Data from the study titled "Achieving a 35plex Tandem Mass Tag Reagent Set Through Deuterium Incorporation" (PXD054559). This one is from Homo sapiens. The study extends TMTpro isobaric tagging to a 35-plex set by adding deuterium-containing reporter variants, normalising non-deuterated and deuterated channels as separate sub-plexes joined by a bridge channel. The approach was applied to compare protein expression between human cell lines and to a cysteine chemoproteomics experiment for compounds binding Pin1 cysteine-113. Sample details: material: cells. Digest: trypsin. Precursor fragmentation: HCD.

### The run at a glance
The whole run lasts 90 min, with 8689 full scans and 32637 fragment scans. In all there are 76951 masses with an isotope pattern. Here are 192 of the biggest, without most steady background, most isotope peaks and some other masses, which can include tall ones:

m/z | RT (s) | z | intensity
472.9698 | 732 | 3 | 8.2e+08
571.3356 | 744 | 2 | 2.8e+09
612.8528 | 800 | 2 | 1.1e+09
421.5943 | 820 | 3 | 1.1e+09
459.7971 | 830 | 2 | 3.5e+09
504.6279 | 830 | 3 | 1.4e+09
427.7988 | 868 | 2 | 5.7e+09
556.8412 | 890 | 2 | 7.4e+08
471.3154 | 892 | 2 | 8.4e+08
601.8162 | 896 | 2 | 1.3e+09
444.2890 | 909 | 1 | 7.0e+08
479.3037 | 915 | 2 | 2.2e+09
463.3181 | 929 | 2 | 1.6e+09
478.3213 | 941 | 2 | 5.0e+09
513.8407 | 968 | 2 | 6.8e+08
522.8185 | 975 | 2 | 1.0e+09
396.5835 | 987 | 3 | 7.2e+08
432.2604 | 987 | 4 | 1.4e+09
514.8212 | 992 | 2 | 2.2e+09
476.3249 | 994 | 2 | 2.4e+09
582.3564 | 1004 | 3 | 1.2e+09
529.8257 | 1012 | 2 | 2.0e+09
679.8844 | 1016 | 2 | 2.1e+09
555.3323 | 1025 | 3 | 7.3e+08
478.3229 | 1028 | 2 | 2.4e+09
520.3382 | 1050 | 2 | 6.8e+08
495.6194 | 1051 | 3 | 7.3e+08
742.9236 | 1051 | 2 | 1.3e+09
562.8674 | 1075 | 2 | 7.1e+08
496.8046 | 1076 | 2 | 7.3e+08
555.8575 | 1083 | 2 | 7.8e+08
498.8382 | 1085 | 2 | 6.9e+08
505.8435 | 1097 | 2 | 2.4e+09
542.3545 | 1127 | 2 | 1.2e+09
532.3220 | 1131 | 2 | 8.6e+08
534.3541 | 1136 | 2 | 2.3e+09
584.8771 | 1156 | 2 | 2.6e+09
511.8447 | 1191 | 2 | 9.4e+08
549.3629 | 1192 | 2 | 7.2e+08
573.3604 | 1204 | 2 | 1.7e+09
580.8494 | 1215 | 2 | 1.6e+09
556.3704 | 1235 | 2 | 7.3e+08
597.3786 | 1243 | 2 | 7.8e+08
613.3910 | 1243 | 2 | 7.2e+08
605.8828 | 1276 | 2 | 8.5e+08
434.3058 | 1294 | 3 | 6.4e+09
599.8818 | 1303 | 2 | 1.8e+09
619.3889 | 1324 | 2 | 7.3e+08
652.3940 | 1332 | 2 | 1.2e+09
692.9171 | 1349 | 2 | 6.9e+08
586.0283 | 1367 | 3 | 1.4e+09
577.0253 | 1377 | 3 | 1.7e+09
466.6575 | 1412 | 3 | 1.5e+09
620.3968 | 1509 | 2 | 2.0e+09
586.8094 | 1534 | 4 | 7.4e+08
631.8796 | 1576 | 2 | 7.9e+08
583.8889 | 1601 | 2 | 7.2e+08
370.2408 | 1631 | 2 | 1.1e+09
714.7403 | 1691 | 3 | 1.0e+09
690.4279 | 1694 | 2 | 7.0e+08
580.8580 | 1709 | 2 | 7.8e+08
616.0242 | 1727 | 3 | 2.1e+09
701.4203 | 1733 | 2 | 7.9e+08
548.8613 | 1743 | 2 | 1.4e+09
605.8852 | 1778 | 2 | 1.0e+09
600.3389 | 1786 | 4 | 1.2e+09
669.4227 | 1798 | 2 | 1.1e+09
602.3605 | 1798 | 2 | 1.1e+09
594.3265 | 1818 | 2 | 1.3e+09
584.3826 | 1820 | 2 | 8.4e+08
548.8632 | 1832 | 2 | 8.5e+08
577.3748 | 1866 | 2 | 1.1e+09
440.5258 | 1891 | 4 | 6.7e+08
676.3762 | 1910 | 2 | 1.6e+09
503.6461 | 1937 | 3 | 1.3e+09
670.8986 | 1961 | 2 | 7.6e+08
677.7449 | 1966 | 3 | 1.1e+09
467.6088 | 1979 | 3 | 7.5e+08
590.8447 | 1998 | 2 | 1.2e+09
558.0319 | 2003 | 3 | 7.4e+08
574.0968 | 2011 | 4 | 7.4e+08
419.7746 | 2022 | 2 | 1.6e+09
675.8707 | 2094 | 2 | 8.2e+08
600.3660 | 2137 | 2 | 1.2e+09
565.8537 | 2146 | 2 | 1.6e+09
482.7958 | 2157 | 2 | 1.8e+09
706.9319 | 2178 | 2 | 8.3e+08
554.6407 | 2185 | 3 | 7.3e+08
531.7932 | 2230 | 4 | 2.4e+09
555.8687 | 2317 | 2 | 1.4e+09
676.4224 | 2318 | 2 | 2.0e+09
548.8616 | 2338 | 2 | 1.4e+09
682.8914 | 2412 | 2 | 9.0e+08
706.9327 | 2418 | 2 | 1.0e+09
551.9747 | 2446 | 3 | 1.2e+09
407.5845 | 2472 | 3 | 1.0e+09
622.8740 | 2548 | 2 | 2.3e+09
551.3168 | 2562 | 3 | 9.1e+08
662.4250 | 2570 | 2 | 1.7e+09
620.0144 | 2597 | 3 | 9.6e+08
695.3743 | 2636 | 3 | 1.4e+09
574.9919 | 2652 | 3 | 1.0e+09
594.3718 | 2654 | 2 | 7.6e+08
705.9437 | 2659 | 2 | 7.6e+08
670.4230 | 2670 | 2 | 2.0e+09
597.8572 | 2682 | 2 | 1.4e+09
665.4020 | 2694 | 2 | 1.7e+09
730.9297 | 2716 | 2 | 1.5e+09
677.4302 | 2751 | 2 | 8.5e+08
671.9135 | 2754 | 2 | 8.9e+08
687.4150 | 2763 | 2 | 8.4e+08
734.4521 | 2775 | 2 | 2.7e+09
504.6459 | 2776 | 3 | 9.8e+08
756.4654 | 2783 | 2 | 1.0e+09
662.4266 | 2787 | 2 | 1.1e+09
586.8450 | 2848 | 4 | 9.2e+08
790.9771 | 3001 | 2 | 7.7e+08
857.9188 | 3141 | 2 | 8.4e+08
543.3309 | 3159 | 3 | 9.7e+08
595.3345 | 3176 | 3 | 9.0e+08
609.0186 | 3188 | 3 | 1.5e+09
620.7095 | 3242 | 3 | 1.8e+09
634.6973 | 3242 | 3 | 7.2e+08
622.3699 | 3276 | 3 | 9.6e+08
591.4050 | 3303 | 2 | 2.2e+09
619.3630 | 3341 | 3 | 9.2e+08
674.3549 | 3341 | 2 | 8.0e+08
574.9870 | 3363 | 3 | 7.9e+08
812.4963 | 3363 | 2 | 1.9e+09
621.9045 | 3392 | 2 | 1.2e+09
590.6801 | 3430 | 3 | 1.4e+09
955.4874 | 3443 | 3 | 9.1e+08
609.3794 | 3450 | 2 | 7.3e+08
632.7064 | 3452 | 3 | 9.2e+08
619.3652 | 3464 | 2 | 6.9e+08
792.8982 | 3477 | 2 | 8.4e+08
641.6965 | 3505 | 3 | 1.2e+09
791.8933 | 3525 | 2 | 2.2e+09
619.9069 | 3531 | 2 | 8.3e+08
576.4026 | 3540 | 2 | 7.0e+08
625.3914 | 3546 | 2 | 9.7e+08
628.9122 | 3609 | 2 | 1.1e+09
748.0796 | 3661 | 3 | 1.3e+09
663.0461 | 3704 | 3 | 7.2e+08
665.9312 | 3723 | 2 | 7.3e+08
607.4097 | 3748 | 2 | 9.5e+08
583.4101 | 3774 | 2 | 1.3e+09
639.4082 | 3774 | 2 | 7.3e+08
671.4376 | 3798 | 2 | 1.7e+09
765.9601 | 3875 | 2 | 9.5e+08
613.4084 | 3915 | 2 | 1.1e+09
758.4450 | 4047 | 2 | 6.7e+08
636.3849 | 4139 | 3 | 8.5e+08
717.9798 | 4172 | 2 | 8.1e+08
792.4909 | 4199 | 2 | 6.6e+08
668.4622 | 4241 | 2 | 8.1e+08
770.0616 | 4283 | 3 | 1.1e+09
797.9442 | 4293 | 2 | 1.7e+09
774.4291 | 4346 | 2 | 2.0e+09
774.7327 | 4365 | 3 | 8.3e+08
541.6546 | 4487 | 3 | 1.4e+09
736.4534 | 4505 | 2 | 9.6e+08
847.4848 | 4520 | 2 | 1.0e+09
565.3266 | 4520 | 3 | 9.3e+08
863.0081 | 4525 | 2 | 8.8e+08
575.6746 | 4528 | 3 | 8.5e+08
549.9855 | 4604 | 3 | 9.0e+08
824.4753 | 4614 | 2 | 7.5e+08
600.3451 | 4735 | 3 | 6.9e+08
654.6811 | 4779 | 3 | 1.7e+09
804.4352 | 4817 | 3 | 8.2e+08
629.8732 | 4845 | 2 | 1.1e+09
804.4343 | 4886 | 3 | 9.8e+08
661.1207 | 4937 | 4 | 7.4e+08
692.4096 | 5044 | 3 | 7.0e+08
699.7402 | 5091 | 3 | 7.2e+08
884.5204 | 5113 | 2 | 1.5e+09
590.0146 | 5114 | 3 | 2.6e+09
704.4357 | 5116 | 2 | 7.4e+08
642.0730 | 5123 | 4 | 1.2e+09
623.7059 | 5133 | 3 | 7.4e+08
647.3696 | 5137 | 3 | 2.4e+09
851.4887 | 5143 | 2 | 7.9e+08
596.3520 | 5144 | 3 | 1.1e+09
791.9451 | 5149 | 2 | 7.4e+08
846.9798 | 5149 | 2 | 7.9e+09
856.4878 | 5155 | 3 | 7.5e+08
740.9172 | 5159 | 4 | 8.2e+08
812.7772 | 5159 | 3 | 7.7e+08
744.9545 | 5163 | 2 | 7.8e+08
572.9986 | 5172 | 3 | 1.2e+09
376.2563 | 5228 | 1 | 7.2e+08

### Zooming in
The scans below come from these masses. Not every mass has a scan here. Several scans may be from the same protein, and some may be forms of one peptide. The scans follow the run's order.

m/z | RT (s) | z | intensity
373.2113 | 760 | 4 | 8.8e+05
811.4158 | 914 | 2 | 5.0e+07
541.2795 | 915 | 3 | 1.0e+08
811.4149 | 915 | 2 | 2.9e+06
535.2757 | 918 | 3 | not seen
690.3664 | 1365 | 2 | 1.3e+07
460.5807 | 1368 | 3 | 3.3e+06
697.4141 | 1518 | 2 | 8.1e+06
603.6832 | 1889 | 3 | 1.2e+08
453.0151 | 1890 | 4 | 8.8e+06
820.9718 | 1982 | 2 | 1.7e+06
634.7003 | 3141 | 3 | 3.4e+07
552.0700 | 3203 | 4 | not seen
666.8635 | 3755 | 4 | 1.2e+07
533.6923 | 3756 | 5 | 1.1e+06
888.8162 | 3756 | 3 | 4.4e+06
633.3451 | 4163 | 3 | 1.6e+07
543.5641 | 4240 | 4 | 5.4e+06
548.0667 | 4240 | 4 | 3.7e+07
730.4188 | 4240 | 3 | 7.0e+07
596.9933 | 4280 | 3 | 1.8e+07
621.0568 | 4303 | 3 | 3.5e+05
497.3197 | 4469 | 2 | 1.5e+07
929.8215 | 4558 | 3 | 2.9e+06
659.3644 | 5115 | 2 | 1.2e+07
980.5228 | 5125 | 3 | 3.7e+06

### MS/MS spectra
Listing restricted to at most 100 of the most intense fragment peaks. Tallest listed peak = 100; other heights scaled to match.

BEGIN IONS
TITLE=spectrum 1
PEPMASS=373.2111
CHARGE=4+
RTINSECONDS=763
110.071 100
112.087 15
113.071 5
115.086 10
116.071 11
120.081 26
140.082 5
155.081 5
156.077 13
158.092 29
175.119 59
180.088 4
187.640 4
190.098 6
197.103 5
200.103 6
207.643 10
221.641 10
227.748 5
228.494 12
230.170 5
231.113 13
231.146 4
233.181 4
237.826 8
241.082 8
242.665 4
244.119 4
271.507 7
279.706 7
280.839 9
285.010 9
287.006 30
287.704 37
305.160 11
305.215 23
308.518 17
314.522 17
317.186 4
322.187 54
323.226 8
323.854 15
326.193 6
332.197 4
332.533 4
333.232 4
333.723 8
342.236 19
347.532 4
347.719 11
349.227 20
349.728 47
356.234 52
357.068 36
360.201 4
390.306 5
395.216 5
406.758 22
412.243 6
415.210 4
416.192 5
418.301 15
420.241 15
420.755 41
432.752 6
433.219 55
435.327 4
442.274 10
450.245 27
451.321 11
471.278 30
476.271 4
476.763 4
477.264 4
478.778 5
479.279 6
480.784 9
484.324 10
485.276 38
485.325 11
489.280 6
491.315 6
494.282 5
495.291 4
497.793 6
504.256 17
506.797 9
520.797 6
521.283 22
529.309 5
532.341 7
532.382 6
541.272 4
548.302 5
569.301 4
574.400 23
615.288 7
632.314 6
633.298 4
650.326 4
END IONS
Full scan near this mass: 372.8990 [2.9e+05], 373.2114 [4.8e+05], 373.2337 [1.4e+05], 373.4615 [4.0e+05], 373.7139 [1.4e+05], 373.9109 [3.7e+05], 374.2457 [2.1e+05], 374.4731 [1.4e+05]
Matched peaks: {"110.071": "imm H", "112.087": "imm R-NH3", "120.081": "imm F", "158.092": "y1-NH3", "175.119": "y1", "200.103": "int AQ", "237.826": "b3+++", "280.839": "b4+++", "287.704": "b2++", "305.160": "y2-NH3", "305.215": "tag ion", "322.187": "y2", "323.854": "b5+++", "347.532": "b6+++", "347.719": "b3-NH3++", "356.234": "b3++", "390.306": "a1", "412.243": "b4-NH3++", "418.301": "b1", "420.755": "b4++", "433.219": "y3-NH3", "450.245": "y3", "476.271": "b5-H2O++", "476.763": "b5-NH3++", "477.264": "b5-NH3++ M+1", "485.276": "b5++", "504.256": "y4-NH3", "520.797": "b6++", "521.283": "y4", "574.400": "b2", "632.314": "y5-H2O", "633.298": "y5-NH3", "650.326": "y5"}
Best match: (+304.21)-IRHEEAQFR (99%)
From: Unhealthy ribosome biogenesis protein 2 homolog (URB2, Q14146)

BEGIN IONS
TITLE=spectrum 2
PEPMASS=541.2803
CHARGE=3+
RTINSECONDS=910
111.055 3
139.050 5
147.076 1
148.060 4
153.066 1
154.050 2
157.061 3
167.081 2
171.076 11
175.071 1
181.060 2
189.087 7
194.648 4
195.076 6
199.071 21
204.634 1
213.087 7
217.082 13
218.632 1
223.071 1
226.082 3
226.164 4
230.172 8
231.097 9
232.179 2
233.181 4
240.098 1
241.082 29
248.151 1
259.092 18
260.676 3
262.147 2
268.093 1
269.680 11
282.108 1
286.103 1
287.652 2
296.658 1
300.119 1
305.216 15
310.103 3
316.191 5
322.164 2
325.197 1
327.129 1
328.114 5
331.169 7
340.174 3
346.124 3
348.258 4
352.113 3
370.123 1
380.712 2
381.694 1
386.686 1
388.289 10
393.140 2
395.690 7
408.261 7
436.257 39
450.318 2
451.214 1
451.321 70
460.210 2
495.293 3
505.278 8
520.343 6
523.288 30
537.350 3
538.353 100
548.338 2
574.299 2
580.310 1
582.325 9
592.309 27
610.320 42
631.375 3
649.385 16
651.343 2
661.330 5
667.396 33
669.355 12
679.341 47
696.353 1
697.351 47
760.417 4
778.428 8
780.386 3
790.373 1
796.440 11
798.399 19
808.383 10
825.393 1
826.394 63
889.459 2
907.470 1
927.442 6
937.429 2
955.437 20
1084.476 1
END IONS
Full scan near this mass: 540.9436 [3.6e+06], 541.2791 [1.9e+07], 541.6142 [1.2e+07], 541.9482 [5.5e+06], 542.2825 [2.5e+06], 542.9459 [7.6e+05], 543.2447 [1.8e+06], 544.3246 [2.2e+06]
Matched peaks: {"147.076": "int SS-CO", "157.061": "int SS-H2O", "175.071": "int SS", "189.087": "int SE-CO", "199.071": "int SE-H2O", "217.082": "int SE", "226.164": "y1++", "231.097": "int EE-CO", "241.082": "int EE-H2O", "259.092": "int EE", "260.676": "y2-H2O++", "269.680": "y2++", "305.216": "tag ion", "325.197": "y3-H2O++", "328.114": "int SEE-H2O", "346.124": "int SEE", "408.261": "a1", "436.257": "b1", "451.321": "y1", "495.293": "a2", "505.278": "b2-H2O", "520.343": "y2-H2O", "523.288": "b2", "538.353": "y2", "582.325": "a3", "592.309": "b3-H2O", "610.320": "b3", "649.385": "y3-H2O", "667.396": "y3", "669.355": "a4", "679.341": "b4-H2O", "697.351": "b4", "778.428": "y4-H2O", "796.440": "y4", "798.399": "a5", "808.383": "b5-H2O", "826.394": "b5", "907.470": "y5-H2O", "927.442": "a6", "937.429": "b6-H2O", "955.437": "b6", "1084.476": "b7"}
Best match: (+304.21)-MSSSEEESK(+304.21) (99%)
From: Tyrosine--tRNA ligase, cytoplasmic (YARS1, P54577)

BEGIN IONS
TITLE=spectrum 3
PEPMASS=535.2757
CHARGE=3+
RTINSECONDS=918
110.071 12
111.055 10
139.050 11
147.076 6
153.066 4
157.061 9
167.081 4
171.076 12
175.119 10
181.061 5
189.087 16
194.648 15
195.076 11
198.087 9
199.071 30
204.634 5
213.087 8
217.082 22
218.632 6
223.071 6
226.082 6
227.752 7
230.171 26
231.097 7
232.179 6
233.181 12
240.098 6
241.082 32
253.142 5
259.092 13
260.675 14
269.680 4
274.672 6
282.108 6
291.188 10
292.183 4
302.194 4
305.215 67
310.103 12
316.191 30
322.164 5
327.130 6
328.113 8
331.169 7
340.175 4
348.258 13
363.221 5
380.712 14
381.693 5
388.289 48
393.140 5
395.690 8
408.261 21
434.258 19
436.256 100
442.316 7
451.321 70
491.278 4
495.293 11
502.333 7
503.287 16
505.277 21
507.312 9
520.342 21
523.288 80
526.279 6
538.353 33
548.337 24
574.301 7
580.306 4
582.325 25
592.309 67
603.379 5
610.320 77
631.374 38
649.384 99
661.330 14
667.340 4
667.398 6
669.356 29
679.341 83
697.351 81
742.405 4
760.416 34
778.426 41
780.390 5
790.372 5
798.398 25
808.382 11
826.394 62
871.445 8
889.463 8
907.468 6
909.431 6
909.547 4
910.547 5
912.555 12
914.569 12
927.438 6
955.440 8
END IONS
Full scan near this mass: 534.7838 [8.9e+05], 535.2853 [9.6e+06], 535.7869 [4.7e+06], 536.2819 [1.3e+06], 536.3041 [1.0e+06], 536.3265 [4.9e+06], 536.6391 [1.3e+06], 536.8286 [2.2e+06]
Compared with scan 2, the neutral mass is about 18.01 Da lighter. Shared peaks include scan 2's b1, b2, b3, b4, b5, b6 and y1. Shifted by that mass, divided by the ion's charge: scan 2's y2 to 520.342, y2++ to 260.675, y3 to 649.384, y4 to 778.426.
Matched peaks: {"171.076": "int ES(-18.01)-CO", "181.061": "int ES(-18.01)-H2O", "189.087": "int SE-CO", "199.071": "int ES(-18.01)", "217.082": "int SE", "231.097": "int EE-CO", "241.082": "int EE-H2O", "259.092": "int EE", "260.675": "y2++", "305.215": "tag ion", "310.103": "int EES(-18.01)-H2O", "316.191": "y3-H2O++", "328.113": "int EES(-18.01)", "380.712": "y4-H2O++", "408.261": "a1", "436.256": "b1", "451.321": "y1", "495.293": "a2", "502.333": "y2-H2O", "505.277": "b2-H2O", "520.342": "y2", "523.288": "b2", "582.325": "a3", "592.309": "b3-H2O", "610.320": "b3", "631.374": "y3-H2O", "649.384": "y3", "669.356": "a4", "679.341": "b4-H2O", "697.351": "b4", "760.416": "y4-H2O", "778.426": "y4", "798.398": "a5", "808.382": "b5-H2O", "826.394": "b5", "889.463": "y5-H2O", "907.468": "y5", "927.438": "a6", "955.440": "b6"}
Best match: (+304.21)-MSSSEEES(-18.01)K(+304.21) (60%); (+304.21)-MSSSEEE(-18.01)SK(+304.21) (30%)
From: Tyrosine--tRNA ligase, cytoplasmic (YARS1, P54577)

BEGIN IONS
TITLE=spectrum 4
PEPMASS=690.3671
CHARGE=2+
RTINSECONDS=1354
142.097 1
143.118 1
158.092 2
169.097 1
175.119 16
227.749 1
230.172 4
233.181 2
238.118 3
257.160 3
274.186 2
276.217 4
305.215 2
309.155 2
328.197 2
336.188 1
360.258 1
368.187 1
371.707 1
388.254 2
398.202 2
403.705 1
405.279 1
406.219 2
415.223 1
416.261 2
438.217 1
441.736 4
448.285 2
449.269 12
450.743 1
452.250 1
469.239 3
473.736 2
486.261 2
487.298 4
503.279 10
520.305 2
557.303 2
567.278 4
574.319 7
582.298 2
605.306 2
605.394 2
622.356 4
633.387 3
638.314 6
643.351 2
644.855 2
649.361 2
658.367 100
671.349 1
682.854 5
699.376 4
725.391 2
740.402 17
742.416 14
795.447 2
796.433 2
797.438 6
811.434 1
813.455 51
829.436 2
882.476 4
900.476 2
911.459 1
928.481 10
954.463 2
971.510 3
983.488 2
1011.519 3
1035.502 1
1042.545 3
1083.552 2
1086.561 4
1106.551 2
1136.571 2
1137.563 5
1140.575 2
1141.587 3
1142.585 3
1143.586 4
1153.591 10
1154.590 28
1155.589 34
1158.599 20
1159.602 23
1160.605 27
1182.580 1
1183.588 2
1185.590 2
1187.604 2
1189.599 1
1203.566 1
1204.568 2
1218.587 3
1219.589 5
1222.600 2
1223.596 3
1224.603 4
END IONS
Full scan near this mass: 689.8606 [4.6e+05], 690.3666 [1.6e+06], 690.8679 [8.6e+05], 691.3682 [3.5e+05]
Matched peaks: {"158.092": "y1-NH3", "175.119": "y1", "257.160": "y2-NH3", "274.186": "y2", "305.215": "tag ion", "328.197": "y3-NH3", "371.707": "y8++", "398.202": "int PASAA", "416.261": "y4", "452.250": "b1", "469.239": "int PASAAA", "487.298": "y5", "503.279": "b2-CH4SO", "557.303": "y6-NH3", "567.278": "b2", "638.314": "b3", "658.367": "precursor-CH4SO++", "725.391": "y8-NH3", "742.416": "y8", "795.447": "y9-H2O", "796.433": "y9-NH3", "813.455": "y9", "829.436": "b6-CH4SO", "900.476": "b7-CH4SO", "911.459": "y10-NH3", "928.481": "y10", "971.510": "b8-CH4SO", "1035.502": "b8", "1042.545": "b9-CH4SO", "1106.551": "b9", "1187.604": "b10-H2O"}
Best match: (+304.21)-M(+15.99)DAPASAAAVR (99%)
From: Aflatoxin B1 aldehyde reductase member 2 (AKR7A2, O43488)

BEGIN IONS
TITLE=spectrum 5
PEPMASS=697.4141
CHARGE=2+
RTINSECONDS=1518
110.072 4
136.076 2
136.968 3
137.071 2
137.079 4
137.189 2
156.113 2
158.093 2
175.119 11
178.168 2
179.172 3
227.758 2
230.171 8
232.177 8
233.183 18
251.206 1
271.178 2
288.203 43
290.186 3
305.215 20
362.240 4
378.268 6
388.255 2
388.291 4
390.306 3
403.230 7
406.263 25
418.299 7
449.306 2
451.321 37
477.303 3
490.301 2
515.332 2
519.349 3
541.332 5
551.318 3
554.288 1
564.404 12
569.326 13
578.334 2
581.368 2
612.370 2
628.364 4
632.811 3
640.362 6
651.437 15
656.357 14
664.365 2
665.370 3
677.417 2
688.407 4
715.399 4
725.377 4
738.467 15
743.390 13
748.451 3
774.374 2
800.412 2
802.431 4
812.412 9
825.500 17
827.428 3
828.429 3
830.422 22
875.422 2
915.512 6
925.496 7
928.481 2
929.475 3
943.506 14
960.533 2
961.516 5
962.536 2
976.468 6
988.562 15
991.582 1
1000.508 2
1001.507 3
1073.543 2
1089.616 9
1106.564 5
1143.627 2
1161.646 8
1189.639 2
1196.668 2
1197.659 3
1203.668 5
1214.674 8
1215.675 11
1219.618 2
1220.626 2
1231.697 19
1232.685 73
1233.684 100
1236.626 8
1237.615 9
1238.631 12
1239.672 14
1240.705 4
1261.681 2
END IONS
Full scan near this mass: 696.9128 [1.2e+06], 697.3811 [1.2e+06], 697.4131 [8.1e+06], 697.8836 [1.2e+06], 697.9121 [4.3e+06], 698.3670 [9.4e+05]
Matched peaks: {"136.076": "imm Y", "305.215": "tag ion", "378.268": "a1", "406.263": "b1", "451.321": "y1", "541.332": "a2", "551.318": "b2-H2O", "564.404": "y2", "569.326": "b2", "628.364": "a3", "651.437": "y3", "656.357": "b3", "688.407": "precursor-H2O++", "715.399": "a4", "725.377": "b4-H2O", "738.467": "y4", "743.390": "b4", "802.431": "a5", "812.412": "b5-H2O", "825.500": "y5", "830.422": "b5", "915.512": "a6", "925.496": "b6-H2O", "943.506": "b6", "988.562": "y6"}
Best match: (+304.21)-TYSSSLK(+304.21) (99%)
From: Ladinin-1 (LAD1, O00515)

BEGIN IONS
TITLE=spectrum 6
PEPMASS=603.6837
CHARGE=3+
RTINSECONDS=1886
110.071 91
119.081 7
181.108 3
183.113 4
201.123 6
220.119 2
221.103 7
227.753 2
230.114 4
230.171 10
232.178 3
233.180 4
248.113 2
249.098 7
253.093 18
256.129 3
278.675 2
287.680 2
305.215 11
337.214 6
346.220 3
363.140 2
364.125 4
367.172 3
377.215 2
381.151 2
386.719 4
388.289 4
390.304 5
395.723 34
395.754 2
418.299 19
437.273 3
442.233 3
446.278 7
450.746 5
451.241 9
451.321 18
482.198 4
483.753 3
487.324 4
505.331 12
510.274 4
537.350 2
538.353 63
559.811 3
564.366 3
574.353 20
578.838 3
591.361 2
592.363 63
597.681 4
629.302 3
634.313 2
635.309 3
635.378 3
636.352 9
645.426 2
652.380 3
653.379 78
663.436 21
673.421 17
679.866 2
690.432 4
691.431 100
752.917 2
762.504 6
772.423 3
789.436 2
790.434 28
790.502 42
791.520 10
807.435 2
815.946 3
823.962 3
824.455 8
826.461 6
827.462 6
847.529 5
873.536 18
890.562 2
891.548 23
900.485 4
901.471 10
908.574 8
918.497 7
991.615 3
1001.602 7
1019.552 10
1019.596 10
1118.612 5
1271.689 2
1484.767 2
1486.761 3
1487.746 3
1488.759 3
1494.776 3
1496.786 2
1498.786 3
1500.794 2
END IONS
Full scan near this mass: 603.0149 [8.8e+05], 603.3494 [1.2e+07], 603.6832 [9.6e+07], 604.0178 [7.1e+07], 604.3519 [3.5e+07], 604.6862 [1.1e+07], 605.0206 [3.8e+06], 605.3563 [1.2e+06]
Matched peaks: {"110.071": "imm H", "183.113": "int VT-H2O", "201.123": "int VT", "230.114": "int TQ", "253.093": "int HD", "305.215": "tag ion", "367.172": "int TQH", "381.151": "int QHD", "386.719": "y4-H2O++", "390.304": "a1", "395.723": "y4++", "418.299": "b1", "450.746": "y5-H2O++", "451.241": "y5-NH3++", "451.321": "y1", "482.198": "int TQHD", "487.324": "b2-H2O", "505.331": "b2", "510.274": "y6++", "538.353": "y2", "559.811": "y7++", "564.366": "a3", "574.353": "b3-H2O", "578.838": "b8++", "592.363": "b3", "597.681": "precursor-H2O+++", "636.352": "b9++", "653.379": "y3", "663.436": "a4", "673.421": "b4-H2O", "679.866": "b10++", "691.431": "b4", "762.504": "a5", "772.423": "y4-H2O", "790.434": "y4", "790.502": "b5", "873.536": "b6-H2O", "891.548": "b6", "900.485": "y5-H2O", "901.471": "y5-NH3", "918.497": "y5", "1001.602": "b7-H2O", "1019.552": "y6", "1118.612": "y7", "1271.689": "b9"}
Best match: (+304.21)-LSSVVTQHDSK(+304.21) (99%)
From: Tyrosine--tRNA ligase, cytoplasmic (YARS1, P54577)

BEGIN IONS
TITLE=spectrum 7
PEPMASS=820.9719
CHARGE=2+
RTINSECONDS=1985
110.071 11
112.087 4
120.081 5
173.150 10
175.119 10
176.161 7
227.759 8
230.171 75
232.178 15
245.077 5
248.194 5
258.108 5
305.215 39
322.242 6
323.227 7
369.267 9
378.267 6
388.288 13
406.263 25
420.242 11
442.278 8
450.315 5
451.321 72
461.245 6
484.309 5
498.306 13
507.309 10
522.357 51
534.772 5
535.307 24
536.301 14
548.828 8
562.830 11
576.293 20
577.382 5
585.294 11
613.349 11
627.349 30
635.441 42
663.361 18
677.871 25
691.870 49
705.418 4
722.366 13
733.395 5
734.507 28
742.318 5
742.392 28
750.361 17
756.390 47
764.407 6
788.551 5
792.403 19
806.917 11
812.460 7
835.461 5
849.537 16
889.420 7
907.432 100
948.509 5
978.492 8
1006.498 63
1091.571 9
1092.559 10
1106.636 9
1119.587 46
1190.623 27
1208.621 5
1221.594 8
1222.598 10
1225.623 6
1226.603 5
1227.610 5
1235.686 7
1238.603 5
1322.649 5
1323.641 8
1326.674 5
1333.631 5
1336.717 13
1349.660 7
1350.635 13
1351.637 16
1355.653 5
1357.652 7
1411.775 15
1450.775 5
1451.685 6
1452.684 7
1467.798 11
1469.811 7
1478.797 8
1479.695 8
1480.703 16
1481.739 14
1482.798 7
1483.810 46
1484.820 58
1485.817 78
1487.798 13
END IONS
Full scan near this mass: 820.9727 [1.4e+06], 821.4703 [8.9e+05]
Matched peaks: {"305.215": "tag ion", "378.267": "a1", "406.263": "b1", "451.321": "y1", "507.309": "a2", "522.357": "y2", "535.307": "b2", "635.441": "y3", "663.361": "b3", "734.507": "y4", "764.407": "a4", "792.403": "b4", "812.460": "precursor-NH3++", "849.537": "y5", "889.420": "b5-H2O", "907.432": "b5", "1006.498": "b6", "1106.636": "y7", "1119.587": "b7", "1190.623": "b8", "1235.686": "y8"}
Best match: (+304.21)-TEQEDVLAK(+304.21) (99%)
From: 3',5'-cyclic-AMP phosphodiesterase 4D (PDE4D, Q08499)

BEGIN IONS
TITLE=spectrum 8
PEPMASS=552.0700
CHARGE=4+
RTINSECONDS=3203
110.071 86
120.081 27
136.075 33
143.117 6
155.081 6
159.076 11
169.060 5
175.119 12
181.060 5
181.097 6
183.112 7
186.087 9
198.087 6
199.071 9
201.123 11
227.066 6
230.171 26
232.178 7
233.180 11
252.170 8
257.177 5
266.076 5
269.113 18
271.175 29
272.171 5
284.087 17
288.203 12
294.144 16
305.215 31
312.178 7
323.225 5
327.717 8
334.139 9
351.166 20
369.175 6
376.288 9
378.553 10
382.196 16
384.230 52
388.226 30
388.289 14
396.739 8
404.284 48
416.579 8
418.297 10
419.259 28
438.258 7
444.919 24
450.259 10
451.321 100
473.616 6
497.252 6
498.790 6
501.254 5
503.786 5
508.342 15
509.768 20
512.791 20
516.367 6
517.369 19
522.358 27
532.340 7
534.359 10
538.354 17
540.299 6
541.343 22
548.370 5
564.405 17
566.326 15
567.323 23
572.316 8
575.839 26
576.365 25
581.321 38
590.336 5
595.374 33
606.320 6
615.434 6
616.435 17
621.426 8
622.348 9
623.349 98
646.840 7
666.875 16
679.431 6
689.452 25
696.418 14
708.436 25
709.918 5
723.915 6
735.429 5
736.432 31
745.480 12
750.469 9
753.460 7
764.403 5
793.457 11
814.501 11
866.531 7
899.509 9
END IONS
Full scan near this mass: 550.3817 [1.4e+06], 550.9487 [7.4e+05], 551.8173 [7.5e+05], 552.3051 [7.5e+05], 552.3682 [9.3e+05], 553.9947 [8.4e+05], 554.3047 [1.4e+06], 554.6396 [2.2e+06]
Matched peaks: {"110.071": "imm H", "271.175": "b2++", "305.215": "tag ion", "327.717": "b3++", "376.288": "a1", "384.230": "b4-H2O++", "404.284": "b1", "450.259": "b5++", "451.321": "y1", "498.790": "b6++", "538.354": "y2", "541.343": "b2", "595.374": "y3", "696.418": "y4", "866.531": "y6", "899.509": "b5"}
Best match: (+304.21)-VHLMNPM(+15.99)VPGLTGSK(+304.21) (90%)
From: Tyrosine--tRNA ligase, cytoplasmic (YARS1, P54577)

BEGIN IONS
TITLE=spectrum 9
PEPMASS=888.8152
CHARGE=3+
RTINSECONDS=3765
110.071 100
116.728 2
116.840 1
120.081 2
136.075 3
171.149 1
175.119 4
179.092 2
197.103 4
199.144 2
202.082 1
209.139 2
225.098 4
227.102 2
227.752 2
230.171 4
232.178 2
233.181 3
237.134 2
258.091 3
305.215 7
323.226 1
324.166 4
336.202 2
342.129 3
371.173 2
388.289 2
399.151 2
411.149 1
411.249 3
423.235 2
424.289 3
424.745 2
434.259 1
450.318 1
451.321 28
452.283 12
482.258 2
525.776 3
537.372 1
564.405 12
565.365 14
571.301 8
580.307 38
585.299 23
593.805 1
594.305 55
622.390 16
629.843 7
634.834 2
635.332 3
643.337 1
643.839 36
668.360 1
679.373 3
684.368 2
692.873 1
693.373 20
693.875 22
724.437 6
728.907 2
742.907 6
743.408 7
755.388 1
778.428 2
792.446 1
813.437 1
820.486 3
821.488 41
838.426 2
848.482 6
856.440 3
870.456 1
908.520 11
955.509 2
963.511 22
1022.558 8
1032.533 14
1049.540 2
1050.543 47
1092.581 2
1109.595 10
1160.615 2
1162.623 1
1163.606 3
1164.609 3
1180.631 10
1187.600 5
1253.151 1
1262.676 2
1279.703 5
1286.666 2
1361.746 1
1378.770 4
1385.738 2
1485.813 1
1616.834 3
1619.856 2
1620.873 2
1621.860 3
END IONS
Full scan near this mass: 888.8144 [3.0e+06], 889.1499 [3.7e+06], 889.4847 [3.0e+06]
Matched peaks: {"110.071": "imm H", "120.081": "imm F", "171.149": "int VV-CO", "197.103": "int SH-CO", "199.144": "int VV", "202.082": "int SN", "209.139": "int HV-CO", "225.098": "int SH", "227.102": "int PE", "237.134": "int HV", "258.091": "int PC(+57.02)", "305.215": "tag ion", "324.166": "int SHV", "336.202": "int HVV", "342.129": "int PED", "371.173": "int PC(+57.02)L", "399.151": "int GPED", "411.249": "y4++", "423.235": "int SHVV", "424.289": "a1", "451.321": "y1", "452.283": "b1", "537.372": "a2", "564.405": "y2", "565.365": "b2", "585.299": "b8-H2O++", "594.305": "b8++", "622.390": "b3", "634.834": "b9-H2O++", "635.332": "b9-H2O++ M+1", "643.839": "b9++", "684.368": "b10-H2O++", "693.373": "b10++", "693.875": "b10++ M+1", "724.437": "y3", "742.907": "b11++", "743.408": "b11++ M+1", "778.428": "b12++", "820.486": "a5", "821.488": "y4", "848.482": "b5", "870.456": "b14-NH3++", "908.520": "y5", "963.511": "b6", "1022.558": "y6", "1032.533": "b7-H2O", "1050.543": "b7", "1109.595": "y7", "1162.623": "y8-H2O", "1163.606": "y8-NH3", "1164.609": "y8-NH3 M+1", "1180.631": "y8", "1187.600": "b8", "1262.676": "y9-NH3", "1279.703": "y9", "1286.666": "b9", "1361.746": "y10-NH3", "1378.770": "y10", "1385.738": "b10"}
Best match: (+304.21)-FLGPEDSHVVVASNSPC(+57.02)LK(+304.21) (99%)
From: Transducin beta-like protein 3 (TBL3, Q12788)

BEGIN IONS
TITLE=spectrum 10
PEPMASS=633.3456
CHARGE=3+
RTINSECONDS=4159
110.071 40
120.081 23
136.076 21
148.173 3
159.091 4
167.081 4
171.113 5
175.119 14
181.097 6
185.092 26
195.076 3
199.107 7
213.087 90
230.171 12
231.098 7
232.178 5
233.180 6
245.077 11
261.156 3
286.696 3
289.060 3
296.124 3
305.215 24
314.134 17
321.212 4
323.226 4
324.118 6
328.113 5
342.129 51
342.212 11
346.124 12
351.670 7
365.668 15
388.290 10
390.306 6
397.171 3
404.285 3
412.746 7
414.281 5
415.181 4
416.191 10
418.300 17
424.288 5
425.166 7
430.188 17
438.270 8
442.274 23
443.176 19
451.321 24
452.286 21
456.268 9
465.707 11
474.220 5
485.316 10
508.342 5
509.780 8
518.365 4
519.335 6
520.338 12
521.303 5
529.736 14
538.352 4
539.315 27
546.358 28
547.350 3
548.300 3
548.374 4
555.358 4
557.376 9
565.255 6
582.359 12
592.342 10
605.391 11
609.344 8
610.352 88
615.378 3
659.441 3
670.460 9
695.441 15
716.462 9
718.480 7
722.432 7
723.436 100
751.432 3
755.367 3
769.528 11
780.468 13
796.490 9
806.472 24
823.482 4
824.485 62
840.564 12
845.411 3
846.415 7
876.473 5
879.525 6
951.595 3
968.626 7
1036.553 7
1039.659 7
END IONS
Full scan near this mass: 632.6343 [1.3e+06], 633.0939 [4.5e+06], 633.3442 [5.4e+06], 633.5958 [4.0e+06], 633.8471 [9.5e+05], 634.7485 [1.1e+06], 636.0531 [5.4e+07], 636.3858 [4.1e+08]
Matched peaks: {"110.071": "imm H", "175.119": "y1", "305.215": "tag ion", "365.668": "b3++", "414.281": "a1", "430.188": "b4++", "442.274": "b1", "465.707": "b5++", "520.338": "y10++", "529.736": "b6++", "557.376": "y5", "565.255": "b7++", "670.460": "y6", "769.528": "y7", "840.564": "y8", "951.595": "y9-NH3", "968.626": "y9", "1039.659": "y10"}
Best match: (+304.21)-HC(+47.98)HEAQAVLGVLLR (90%)
From: Transducin beta-like protein 3 (TBL3, Q12788)

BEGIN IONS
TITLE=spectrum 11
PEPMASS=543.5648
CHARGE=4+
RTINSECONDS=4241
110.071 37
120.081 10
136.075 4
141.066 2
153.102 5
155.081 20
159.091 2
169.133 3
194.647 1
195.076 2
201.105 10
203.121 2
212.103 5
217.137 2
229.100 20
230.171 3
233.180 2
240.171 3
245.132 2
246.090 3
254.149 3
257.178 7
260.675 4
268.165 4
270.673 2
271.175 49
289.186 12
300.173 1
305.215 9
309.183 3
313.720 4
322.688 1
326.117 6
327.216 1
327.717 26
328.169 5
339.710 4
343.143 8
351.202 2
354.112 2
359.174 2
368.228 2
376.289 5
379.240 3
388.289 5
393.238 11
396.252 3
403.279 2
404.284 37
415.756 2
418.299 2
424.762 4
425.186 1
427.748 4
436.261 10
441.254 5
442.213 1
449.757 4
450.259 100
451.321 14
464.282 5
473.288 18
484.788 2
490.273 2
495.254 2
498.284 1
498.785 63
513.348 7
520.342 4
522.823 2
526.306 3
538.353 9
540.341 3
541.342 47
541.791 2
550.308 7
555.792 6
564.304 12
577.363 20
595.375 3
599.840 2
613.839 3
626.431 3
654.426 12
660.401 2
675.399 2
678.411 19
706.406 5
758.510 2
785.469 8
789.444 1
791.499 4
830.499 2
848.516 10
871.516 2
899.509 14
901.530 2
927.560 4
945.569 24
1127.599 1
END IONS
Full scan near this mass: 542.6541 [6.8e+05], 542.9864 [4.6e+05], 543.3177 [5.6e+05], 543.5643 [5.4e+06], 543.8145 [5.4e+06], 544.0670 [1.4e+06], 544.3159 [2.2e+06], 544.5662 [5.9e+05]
Matched peaks: none
Best match: no peptide assigned

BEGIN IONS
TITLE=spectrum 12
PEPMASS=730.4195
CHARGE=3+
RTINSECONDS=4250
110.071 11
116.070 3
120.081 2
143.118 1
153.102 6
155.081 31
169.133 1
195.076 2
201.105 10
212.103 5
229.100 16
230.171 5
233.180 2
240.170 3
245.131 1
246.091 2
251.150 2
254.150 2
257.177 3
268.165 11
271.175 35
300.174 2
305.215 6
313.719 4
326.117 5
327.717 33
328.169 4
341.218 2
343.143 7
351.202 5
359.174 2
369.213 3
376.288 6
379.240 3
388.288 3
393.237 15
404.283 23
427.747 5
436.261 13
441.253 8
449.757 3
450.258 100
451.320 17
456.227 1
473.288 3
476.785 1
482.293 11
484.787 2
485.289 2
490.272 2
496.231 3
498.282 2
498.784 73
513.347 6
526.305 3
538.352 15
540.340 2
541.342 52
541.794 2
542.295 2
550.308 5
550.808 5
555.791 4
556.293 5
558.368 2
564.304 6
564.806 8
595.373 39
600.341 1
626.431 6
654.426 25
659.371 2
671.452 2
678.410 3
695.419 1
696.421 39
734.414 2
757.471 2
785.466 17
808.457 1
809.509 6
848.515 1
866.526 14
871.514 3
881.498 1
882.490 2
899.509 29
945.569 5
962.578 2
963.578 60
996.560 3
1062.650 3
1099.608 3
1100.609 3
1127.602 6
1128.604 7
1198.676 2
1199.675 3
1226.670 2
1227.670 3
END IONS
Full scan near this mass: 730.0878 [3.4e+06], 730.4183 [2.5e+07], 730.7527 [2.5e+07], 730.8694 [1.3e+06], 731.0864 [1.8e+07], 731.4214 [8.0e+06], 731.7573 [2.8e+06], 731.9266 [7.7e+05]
Compared with scan 8, this peptide measures about 16.01 Da lighter. Shared peaks include that scan's b5, b5++, b6++, y1, y2, y3, y4 and y6.
Matched peaks: {"110.071": "imm H", "155.081": "int PG", "201.105": "int PM-CO", "212.103": "int NP", "229.100": "int PM", "245.131": "int LM", "246.091": "int MN", "251.150": "int HL", "254.150": "int VPG", "268.165": "int PGL", "271.175": "b2++", "305.215": "tag ion", "327.717": "b3++", "328.169": "int PMV", "343.143": "int MNP", "359.174": "int LMN", "369.213": "int PGLT", "376.288": "a1", "393.237": "b4++", "404.283": "b1", "441.253": "b5-H2O++", "450.258": "b5++", "451.320": "y1", "456.227": "int LMNP", "473.288": "y7-H2O++", "482.293": "y7++", "490.272": "b6-NH3++", "496.231": "int HLMN", "498.784": "b6++", "513.347": "a2", "538.352": "y2", "541.342": "b2", "550.308": "y13+++", "555.791": "b7-NH3++", "556.293": "b7-NH3++ M+1", "564.304": "b7++", "564.806": "b7++ M+1", "595.373": "y3", "626.431": "a3", "654.426": "b3", "678.410": "y4-H2O", "696.421": "y4", "757.471": "a4", "785.466": "b4", "809.509": "y5", "848.515": "y6-H2O", "866.526": "y6", "871.514": "a5", "881.498": "b5-H2O", "882.490": "b5-NH3", "899.509": "b5", "945.569": "y7-H2O", "963.578": "y7", "996.560": "b6", "1062.650": "y8", "1099.608": "a7", "1100.609": "a7 M+1", "1127.602": "b7", "1128.604": "b7 M+1", "1198.676": "a8", "1199.675": "a8 M+1", "1226.670": "b8", "1227.670": "b8 M+1"}
Best match: (+304.21)-VHLMNPMVPGLTGSK(+304.21) (99%)
From: Tyrosine--tRNA ligase, cytoplasmic (YARS1, P54577)

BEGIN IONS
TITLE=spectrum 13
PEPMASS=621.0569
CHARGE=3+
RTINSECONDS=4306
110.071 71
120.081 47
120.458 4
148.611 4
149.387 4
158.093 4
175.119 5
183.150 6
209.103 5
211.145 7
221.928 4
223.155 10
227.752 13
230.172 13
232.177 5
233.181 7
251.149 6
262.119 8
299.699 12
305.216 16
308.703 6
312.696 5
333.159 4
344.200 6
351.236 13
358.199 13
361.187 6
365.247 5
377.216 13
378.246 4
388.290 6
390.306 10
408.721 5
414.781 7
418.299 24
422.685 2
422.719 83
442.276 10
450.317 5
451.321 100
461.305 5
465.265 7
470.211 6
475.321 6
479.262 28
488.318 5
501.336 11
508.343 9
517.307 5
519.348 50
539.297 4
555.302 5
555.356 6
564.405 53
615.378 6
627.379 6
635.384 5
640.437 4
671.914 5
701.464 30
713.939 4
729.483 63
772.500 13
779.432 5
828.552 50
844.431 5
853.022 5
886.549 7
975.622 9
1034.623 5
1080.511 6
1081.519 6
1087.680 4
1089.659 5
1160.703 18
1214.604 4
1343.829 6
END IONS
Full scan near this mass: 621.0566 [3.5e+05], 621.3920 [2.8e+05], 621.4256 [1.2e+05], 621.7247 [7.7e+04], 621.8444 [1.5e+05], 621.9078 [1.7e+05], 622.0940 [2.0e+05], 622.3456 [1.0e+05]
Matched peaks: {"110.071": "imm H", "120.081": "imm F", "183.150": "int PI-CO", "209.103": "int AH", "211.145": "int PI", "223.155": "int HI-CO", "251.149": "int HI", "262.119": "int FN", "305.216": "tag ion", "351.236": "y3++", "361.187": "int VFN", "378.246": "y4-NH3++", "390.306": "a1", "418.299": "b1", "451.321": "y1", "501.336": "b2-H2O", "517.307": "y6++", "519.348": "b2", "564.405": "y2", "615.378": "precursor-NH3+++", "671.914": "y9++", "701.464": "y3", "729.483": "b4", "772.500": "y4", "828.552": "b5", "886.549": "y5", "975.622": "b6", "1089.659": "b7", "1160.703": "b8"}
Best match: (+304.21)-ITPIVFNAHIK(+304.21) (99%)
From: Dihydrolipoyllysine-residue acetyltransferase component of pyruvate dehydrogenase complex, mitochondrial (DLAT, P10515)

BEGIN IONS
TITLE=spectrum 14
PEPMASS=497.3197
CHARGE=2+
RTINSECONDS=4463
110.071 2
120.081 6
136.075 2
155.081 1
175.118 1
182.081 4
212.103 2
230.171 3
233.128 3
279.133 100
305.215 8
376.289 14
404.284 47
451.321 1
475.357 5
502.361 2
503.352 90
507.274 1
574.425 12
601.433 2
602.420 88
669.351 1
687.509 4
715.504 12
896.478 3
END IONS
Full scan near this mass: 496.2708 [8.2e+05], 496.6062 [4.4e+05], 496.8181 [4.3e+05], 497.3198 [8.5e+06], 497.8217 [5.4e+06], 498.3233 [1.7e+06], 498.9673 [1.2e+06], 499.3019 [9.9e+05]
Matched peaks: none
Best match: no reliable match

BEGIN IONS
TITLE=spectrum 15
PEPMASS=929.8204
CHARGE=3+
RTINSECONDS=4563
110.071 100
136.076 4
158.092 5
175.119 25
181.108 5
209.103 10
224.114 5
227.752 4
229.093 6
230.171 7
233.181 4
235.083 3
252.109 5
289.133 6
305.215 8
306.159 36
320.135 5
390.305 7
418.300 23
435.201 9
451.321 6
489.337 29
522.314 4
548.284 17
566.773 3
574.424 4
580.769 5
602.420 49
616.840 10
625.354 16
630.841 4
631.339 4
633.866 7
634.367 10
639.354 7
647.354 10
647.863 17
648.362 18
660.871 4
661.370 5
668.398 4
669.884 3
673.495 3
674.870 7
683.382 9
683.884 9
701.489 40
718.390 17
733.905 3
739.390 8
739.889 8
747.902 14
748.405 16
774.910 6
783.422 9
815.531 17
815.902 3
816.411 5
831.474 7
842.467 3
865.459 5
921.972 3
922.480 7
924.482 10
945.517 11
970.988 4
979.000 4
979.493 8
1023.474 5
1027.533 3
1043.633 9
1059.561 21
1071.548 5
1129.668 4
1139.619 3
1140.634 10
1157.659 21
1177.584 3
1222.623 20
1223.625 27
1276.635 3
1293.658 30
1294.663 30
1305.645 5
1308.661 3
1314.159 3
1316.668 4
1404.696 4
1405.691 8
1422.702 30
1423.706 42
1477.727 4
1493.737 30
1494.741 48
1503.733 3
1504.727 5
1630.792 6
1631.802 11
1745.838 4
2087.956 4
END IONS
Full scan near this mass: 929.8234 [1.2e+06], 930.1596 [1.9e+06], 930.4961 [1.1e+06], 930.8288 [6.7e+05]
Matched peaks: {"110.071": "imm H", "136.076": "imm Y", "158.092": "y1-NH3", "175.119": "y1", "181.108": "int HA-CO", "209.103": "int HA", "224.114": "int NH-CO", "229.093": "int NN", "252.109": "int NH", "289.133": "y2-NH3", "305.215": "tag ion", "306.159": "y2", "390.305": "a1", "418.300": "b1", "435.201": "y3", "489.337": "b2", "548.284": "y4", "574.424": "a3", "602.420": "b3", "639.354": "b9-NH3++", "647.354": "y5", "647.863": "b9++", "648.362": "b9++ M+1", "673.495": "a4", "674.870": "b10-NH3++", "683.382": "b10++", "683.884": "b10++ M+1", "701.489": "b4", "718.390": "y6", "739.390": "b11-NH3++", "739.889": "b11-NH3++ M+1", "747.902": "b11++", "748.405": "b11++ M+1", "774.910": "b12-NH3++", "783.422": "b12++", "815.531": "b5", "815.902": "y14++", "816.411": "y14++ M+1", "831.474": "y7", "921.972": "b14++", "922.480": "b14++ M+1", "945.517": "y8", "979.000": "b15++", "979.493": "b15++ M+1", "1059.561": "y9", "1129.668": "a8", "1140.634": "b8-NH3", "1157.659": "b8", "1222.623": "y10", "1223.625": "y10 M+1", "1276.635": "y11-NH3", "1293.658": "y11", "1294.663": "y11 M+1", "1404.696": "y12-H2O", "1422.702": "y12", "1423.706": "y12 M+1", "1493.737": "y13", "1494.741": "y13 M+1", "1630.792": "y14", "1631.802": "y14 M+1"}
Best match: (+304.21)-LALVNNNNHAEAYNNLAVLEMR (99%)
From: Tetratricopeptide repeat protein 8 (TTC8, Q8TAM2)

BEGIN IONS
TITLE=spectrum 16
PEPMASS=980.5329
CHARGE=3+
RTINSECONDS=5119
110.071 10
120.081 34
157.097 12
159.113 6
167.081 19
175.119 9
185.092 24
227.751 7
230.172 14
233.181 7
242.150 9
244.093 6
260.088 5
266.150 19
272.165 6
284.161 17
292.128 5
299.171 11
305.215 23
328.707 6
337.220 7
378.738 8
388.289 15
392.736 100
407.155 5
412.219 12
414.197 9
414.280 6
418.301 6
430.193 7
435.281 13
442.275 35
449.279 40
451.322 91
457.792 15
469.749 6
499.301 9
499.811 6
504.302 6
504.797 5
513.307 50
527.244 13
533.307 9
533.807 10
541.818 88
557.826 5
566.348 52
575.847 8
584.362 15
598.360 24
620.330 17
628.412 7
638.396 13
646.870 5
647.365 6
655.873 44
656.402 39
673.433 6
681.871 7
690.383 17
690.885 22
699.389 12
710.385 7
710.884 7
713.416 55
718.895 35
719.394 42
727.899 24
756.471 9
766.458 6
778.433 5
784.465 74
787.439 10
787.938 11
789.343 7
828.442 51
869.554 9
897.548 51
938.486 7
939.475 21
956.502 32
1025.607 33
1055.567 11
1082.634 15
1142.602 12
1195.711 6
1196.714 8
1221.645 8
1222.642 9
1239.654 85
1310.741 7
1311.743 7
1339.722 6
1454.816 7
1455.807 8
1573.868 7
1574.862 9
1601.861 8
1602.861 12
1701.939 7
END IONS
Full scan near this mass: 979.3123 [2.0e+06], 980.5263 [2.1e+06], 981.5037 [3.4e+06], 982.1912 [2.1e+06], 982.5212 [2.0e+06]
Matched peaks: {"110.071": "imm H", "120.081": "imm F", "157.097": "int PS-CO", "167.081": "int PS-H2O", "185.092": "int PS", "242.150": "int LQ", "244.093": "int QD", "260.088": "int DSG", "266.150": "int VPS-H2O", "272.165": "b2++", "284.161": "int VPS", "292.128": "int SGF", "299.171": "int LQG", "305.215": "tag ion", "328.707": "b3++", "392.736": "b4++", "407.155": "int DSGF", "412.219": "int PSVQ", "414.197": "int QGLD", "414.280": "a1", "430.193": "int SVQD", "442.275": "b1", "449.279": "b5++", "451.322": "y1", "469.749": "y5-H2O++", "504.302": "b6-H2O++", "504.797": "b6-NH3++", "513.307": "b6++", "527.244": "int PSVQD", "533.307": "b7-NH3++", "533.807": "b7-NH3++ M+1", "541.818": "b7++", "566.348": "y2", "598.360": "b8++", "620.330": "y8++", "628.412": "a3", "638.396": "b3-H2O", "646.870": "b9-H2O++", "647.365": "b9-NH3++", "655.873": "b9++", "656.402": "b3", "690.383": "b10-H2O++", "690.885": "b10-H2O++ M+1", "699.389": "b10++", "713.416": "y3", "718.895": "b11-H2O++", "719.394": "b11-NH3++", "727.899": "b11++", "756.471": "a4", "766.458": "b4-H2O", "784.465": "b4", "828.442": "y4", "869.554": "a5", "897.548": "b5", "938.486": "y5-H2O", "939.475": "y5-NH3", "956.502": "y5", "1025.607": "b6", "1055.567": "y6", "1082.634": "b7", "1142.602": "y7", "1195.711": "b8", "1196.714": "b8 M+1", "1221.645": "y8-H2O", "1222.642": "y8-H2O M+1", "1239.654": "y8", "1310.741": "b9", "1311.743": "b9 M+1", "1573.868": "a12", "1574.862": "a12 M+1", "1601.861": "b12", "1602.861": "b12 M+1"}
Best match: (+304.21)-HTLQLQGLDSGFVPSVQDFDK(+304.21) (99%)
From: Oxysterol-binding protein-related protein 9 (OSBPL9, Q96SU4)

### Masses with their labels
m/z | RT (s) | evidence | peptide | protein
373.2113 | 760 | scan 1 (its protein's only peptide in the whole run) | (+304.21)-IRHEEAQFR | URB2 (rests on one peptide)
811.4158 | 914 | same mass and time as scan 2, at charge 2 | (+304.21)-MSSSEEESK(+304.21) | YARS1
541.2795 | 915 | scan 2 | (+304.21)-MSSSEEESK(+304.21) | YARS1
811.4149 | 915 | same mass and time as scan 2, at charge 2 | (+304.21)-MSSSEEESK(+304.21) | YARS1
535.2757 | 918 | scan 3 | (+304.21)-MSSSEEES(-18.01)K(+304.21) (site uncertain) | YARS1
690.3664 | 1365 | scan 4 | (+304.21)-M(+15.99)DAPASAAAVR | AKR7A2
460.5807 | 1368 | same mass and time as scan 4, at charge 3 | (+304.21)-M(+15.99)DAPASAAAVR | AKR7A2
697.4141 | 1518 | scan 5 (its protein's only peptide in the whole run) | (+304.21)-TYSSSLK(+304.21) | LAD1 (rests on one peptide)
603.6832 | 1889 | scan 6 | (+304.21)-LSSVVTQHDSK(+304.21) | YARS1
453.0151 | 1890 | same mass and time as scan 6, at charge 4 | (+304.21)-LSSVVTQHDSK(+304.21) | YARS1
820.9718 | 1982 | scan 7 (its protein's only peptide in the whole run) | (+304.21)-TEQEDVLAK(+304.21) | PDE4D (rests on one peptide)
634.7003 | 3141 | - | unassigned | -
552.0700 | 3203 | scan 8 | (+304.21)-VHLMNPM(+15.99)VPGLTGSK(+304.21) | YARS1
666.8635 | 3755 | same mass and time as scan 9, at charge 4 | (+304.21)-FLGPEDSHVVVASNSPC(+57.02)LK(+304.21) | TBL3
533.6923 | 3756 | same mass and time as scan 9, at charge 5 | (+304.21)-FLGPEDSHVVVASNSPC(+57.02)LK(+304.21) | TBL3
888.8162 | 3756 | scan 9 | (+304.21)-FLGPEDSHVVVASNSPC(+57.02)LK(+304.21) | TBL3
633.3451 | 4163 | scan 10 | (+304.21)-HC(+47.98)HEAQAVLGVLLR | TBL3
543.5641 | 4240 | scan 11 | unassigned | -
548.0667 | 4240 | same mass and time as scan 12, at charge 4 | (+304.21)-VHLMNPMVPGLTGSK(+304.21) | YARS1
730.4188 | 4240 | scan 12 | (+304.21)-VHLMNPMVPGLTGSK(+304.21) | YARS1
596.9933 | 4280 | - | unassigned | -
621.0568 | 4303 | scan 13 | (+304.21)-ITPIVFNAHIK(+304.21) | DLAT
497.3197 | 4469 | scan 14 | unassigned | -
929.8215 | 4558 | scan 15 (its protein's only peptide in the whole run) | (+304.21)-LALVNNNNHAEAYNNLAVLEMR | TTC8 (rests on one peptide)
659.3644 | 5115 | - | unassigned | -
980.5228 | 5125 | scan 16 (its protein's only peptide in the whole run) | (+304.21)-HTLQLQGLDSGFVPSVQDFDK(+304.21) | OSBPL9 (rests on one peptide)

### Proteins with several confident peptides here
- Scans 2, 3, 6, 8 and 12: 3 peptides of Tyrosine--tRNA ligase, cytoplasmic (YARS1, P54577). These scans cover residues 136-146 and 208-231 of its 528 residues.
- Scans 9 and 10: 2 peptides of Transducin beta-like protein 3 (TBL3, Q12788). These scans cover residues 342-360 and 727-740 of its 808 residues.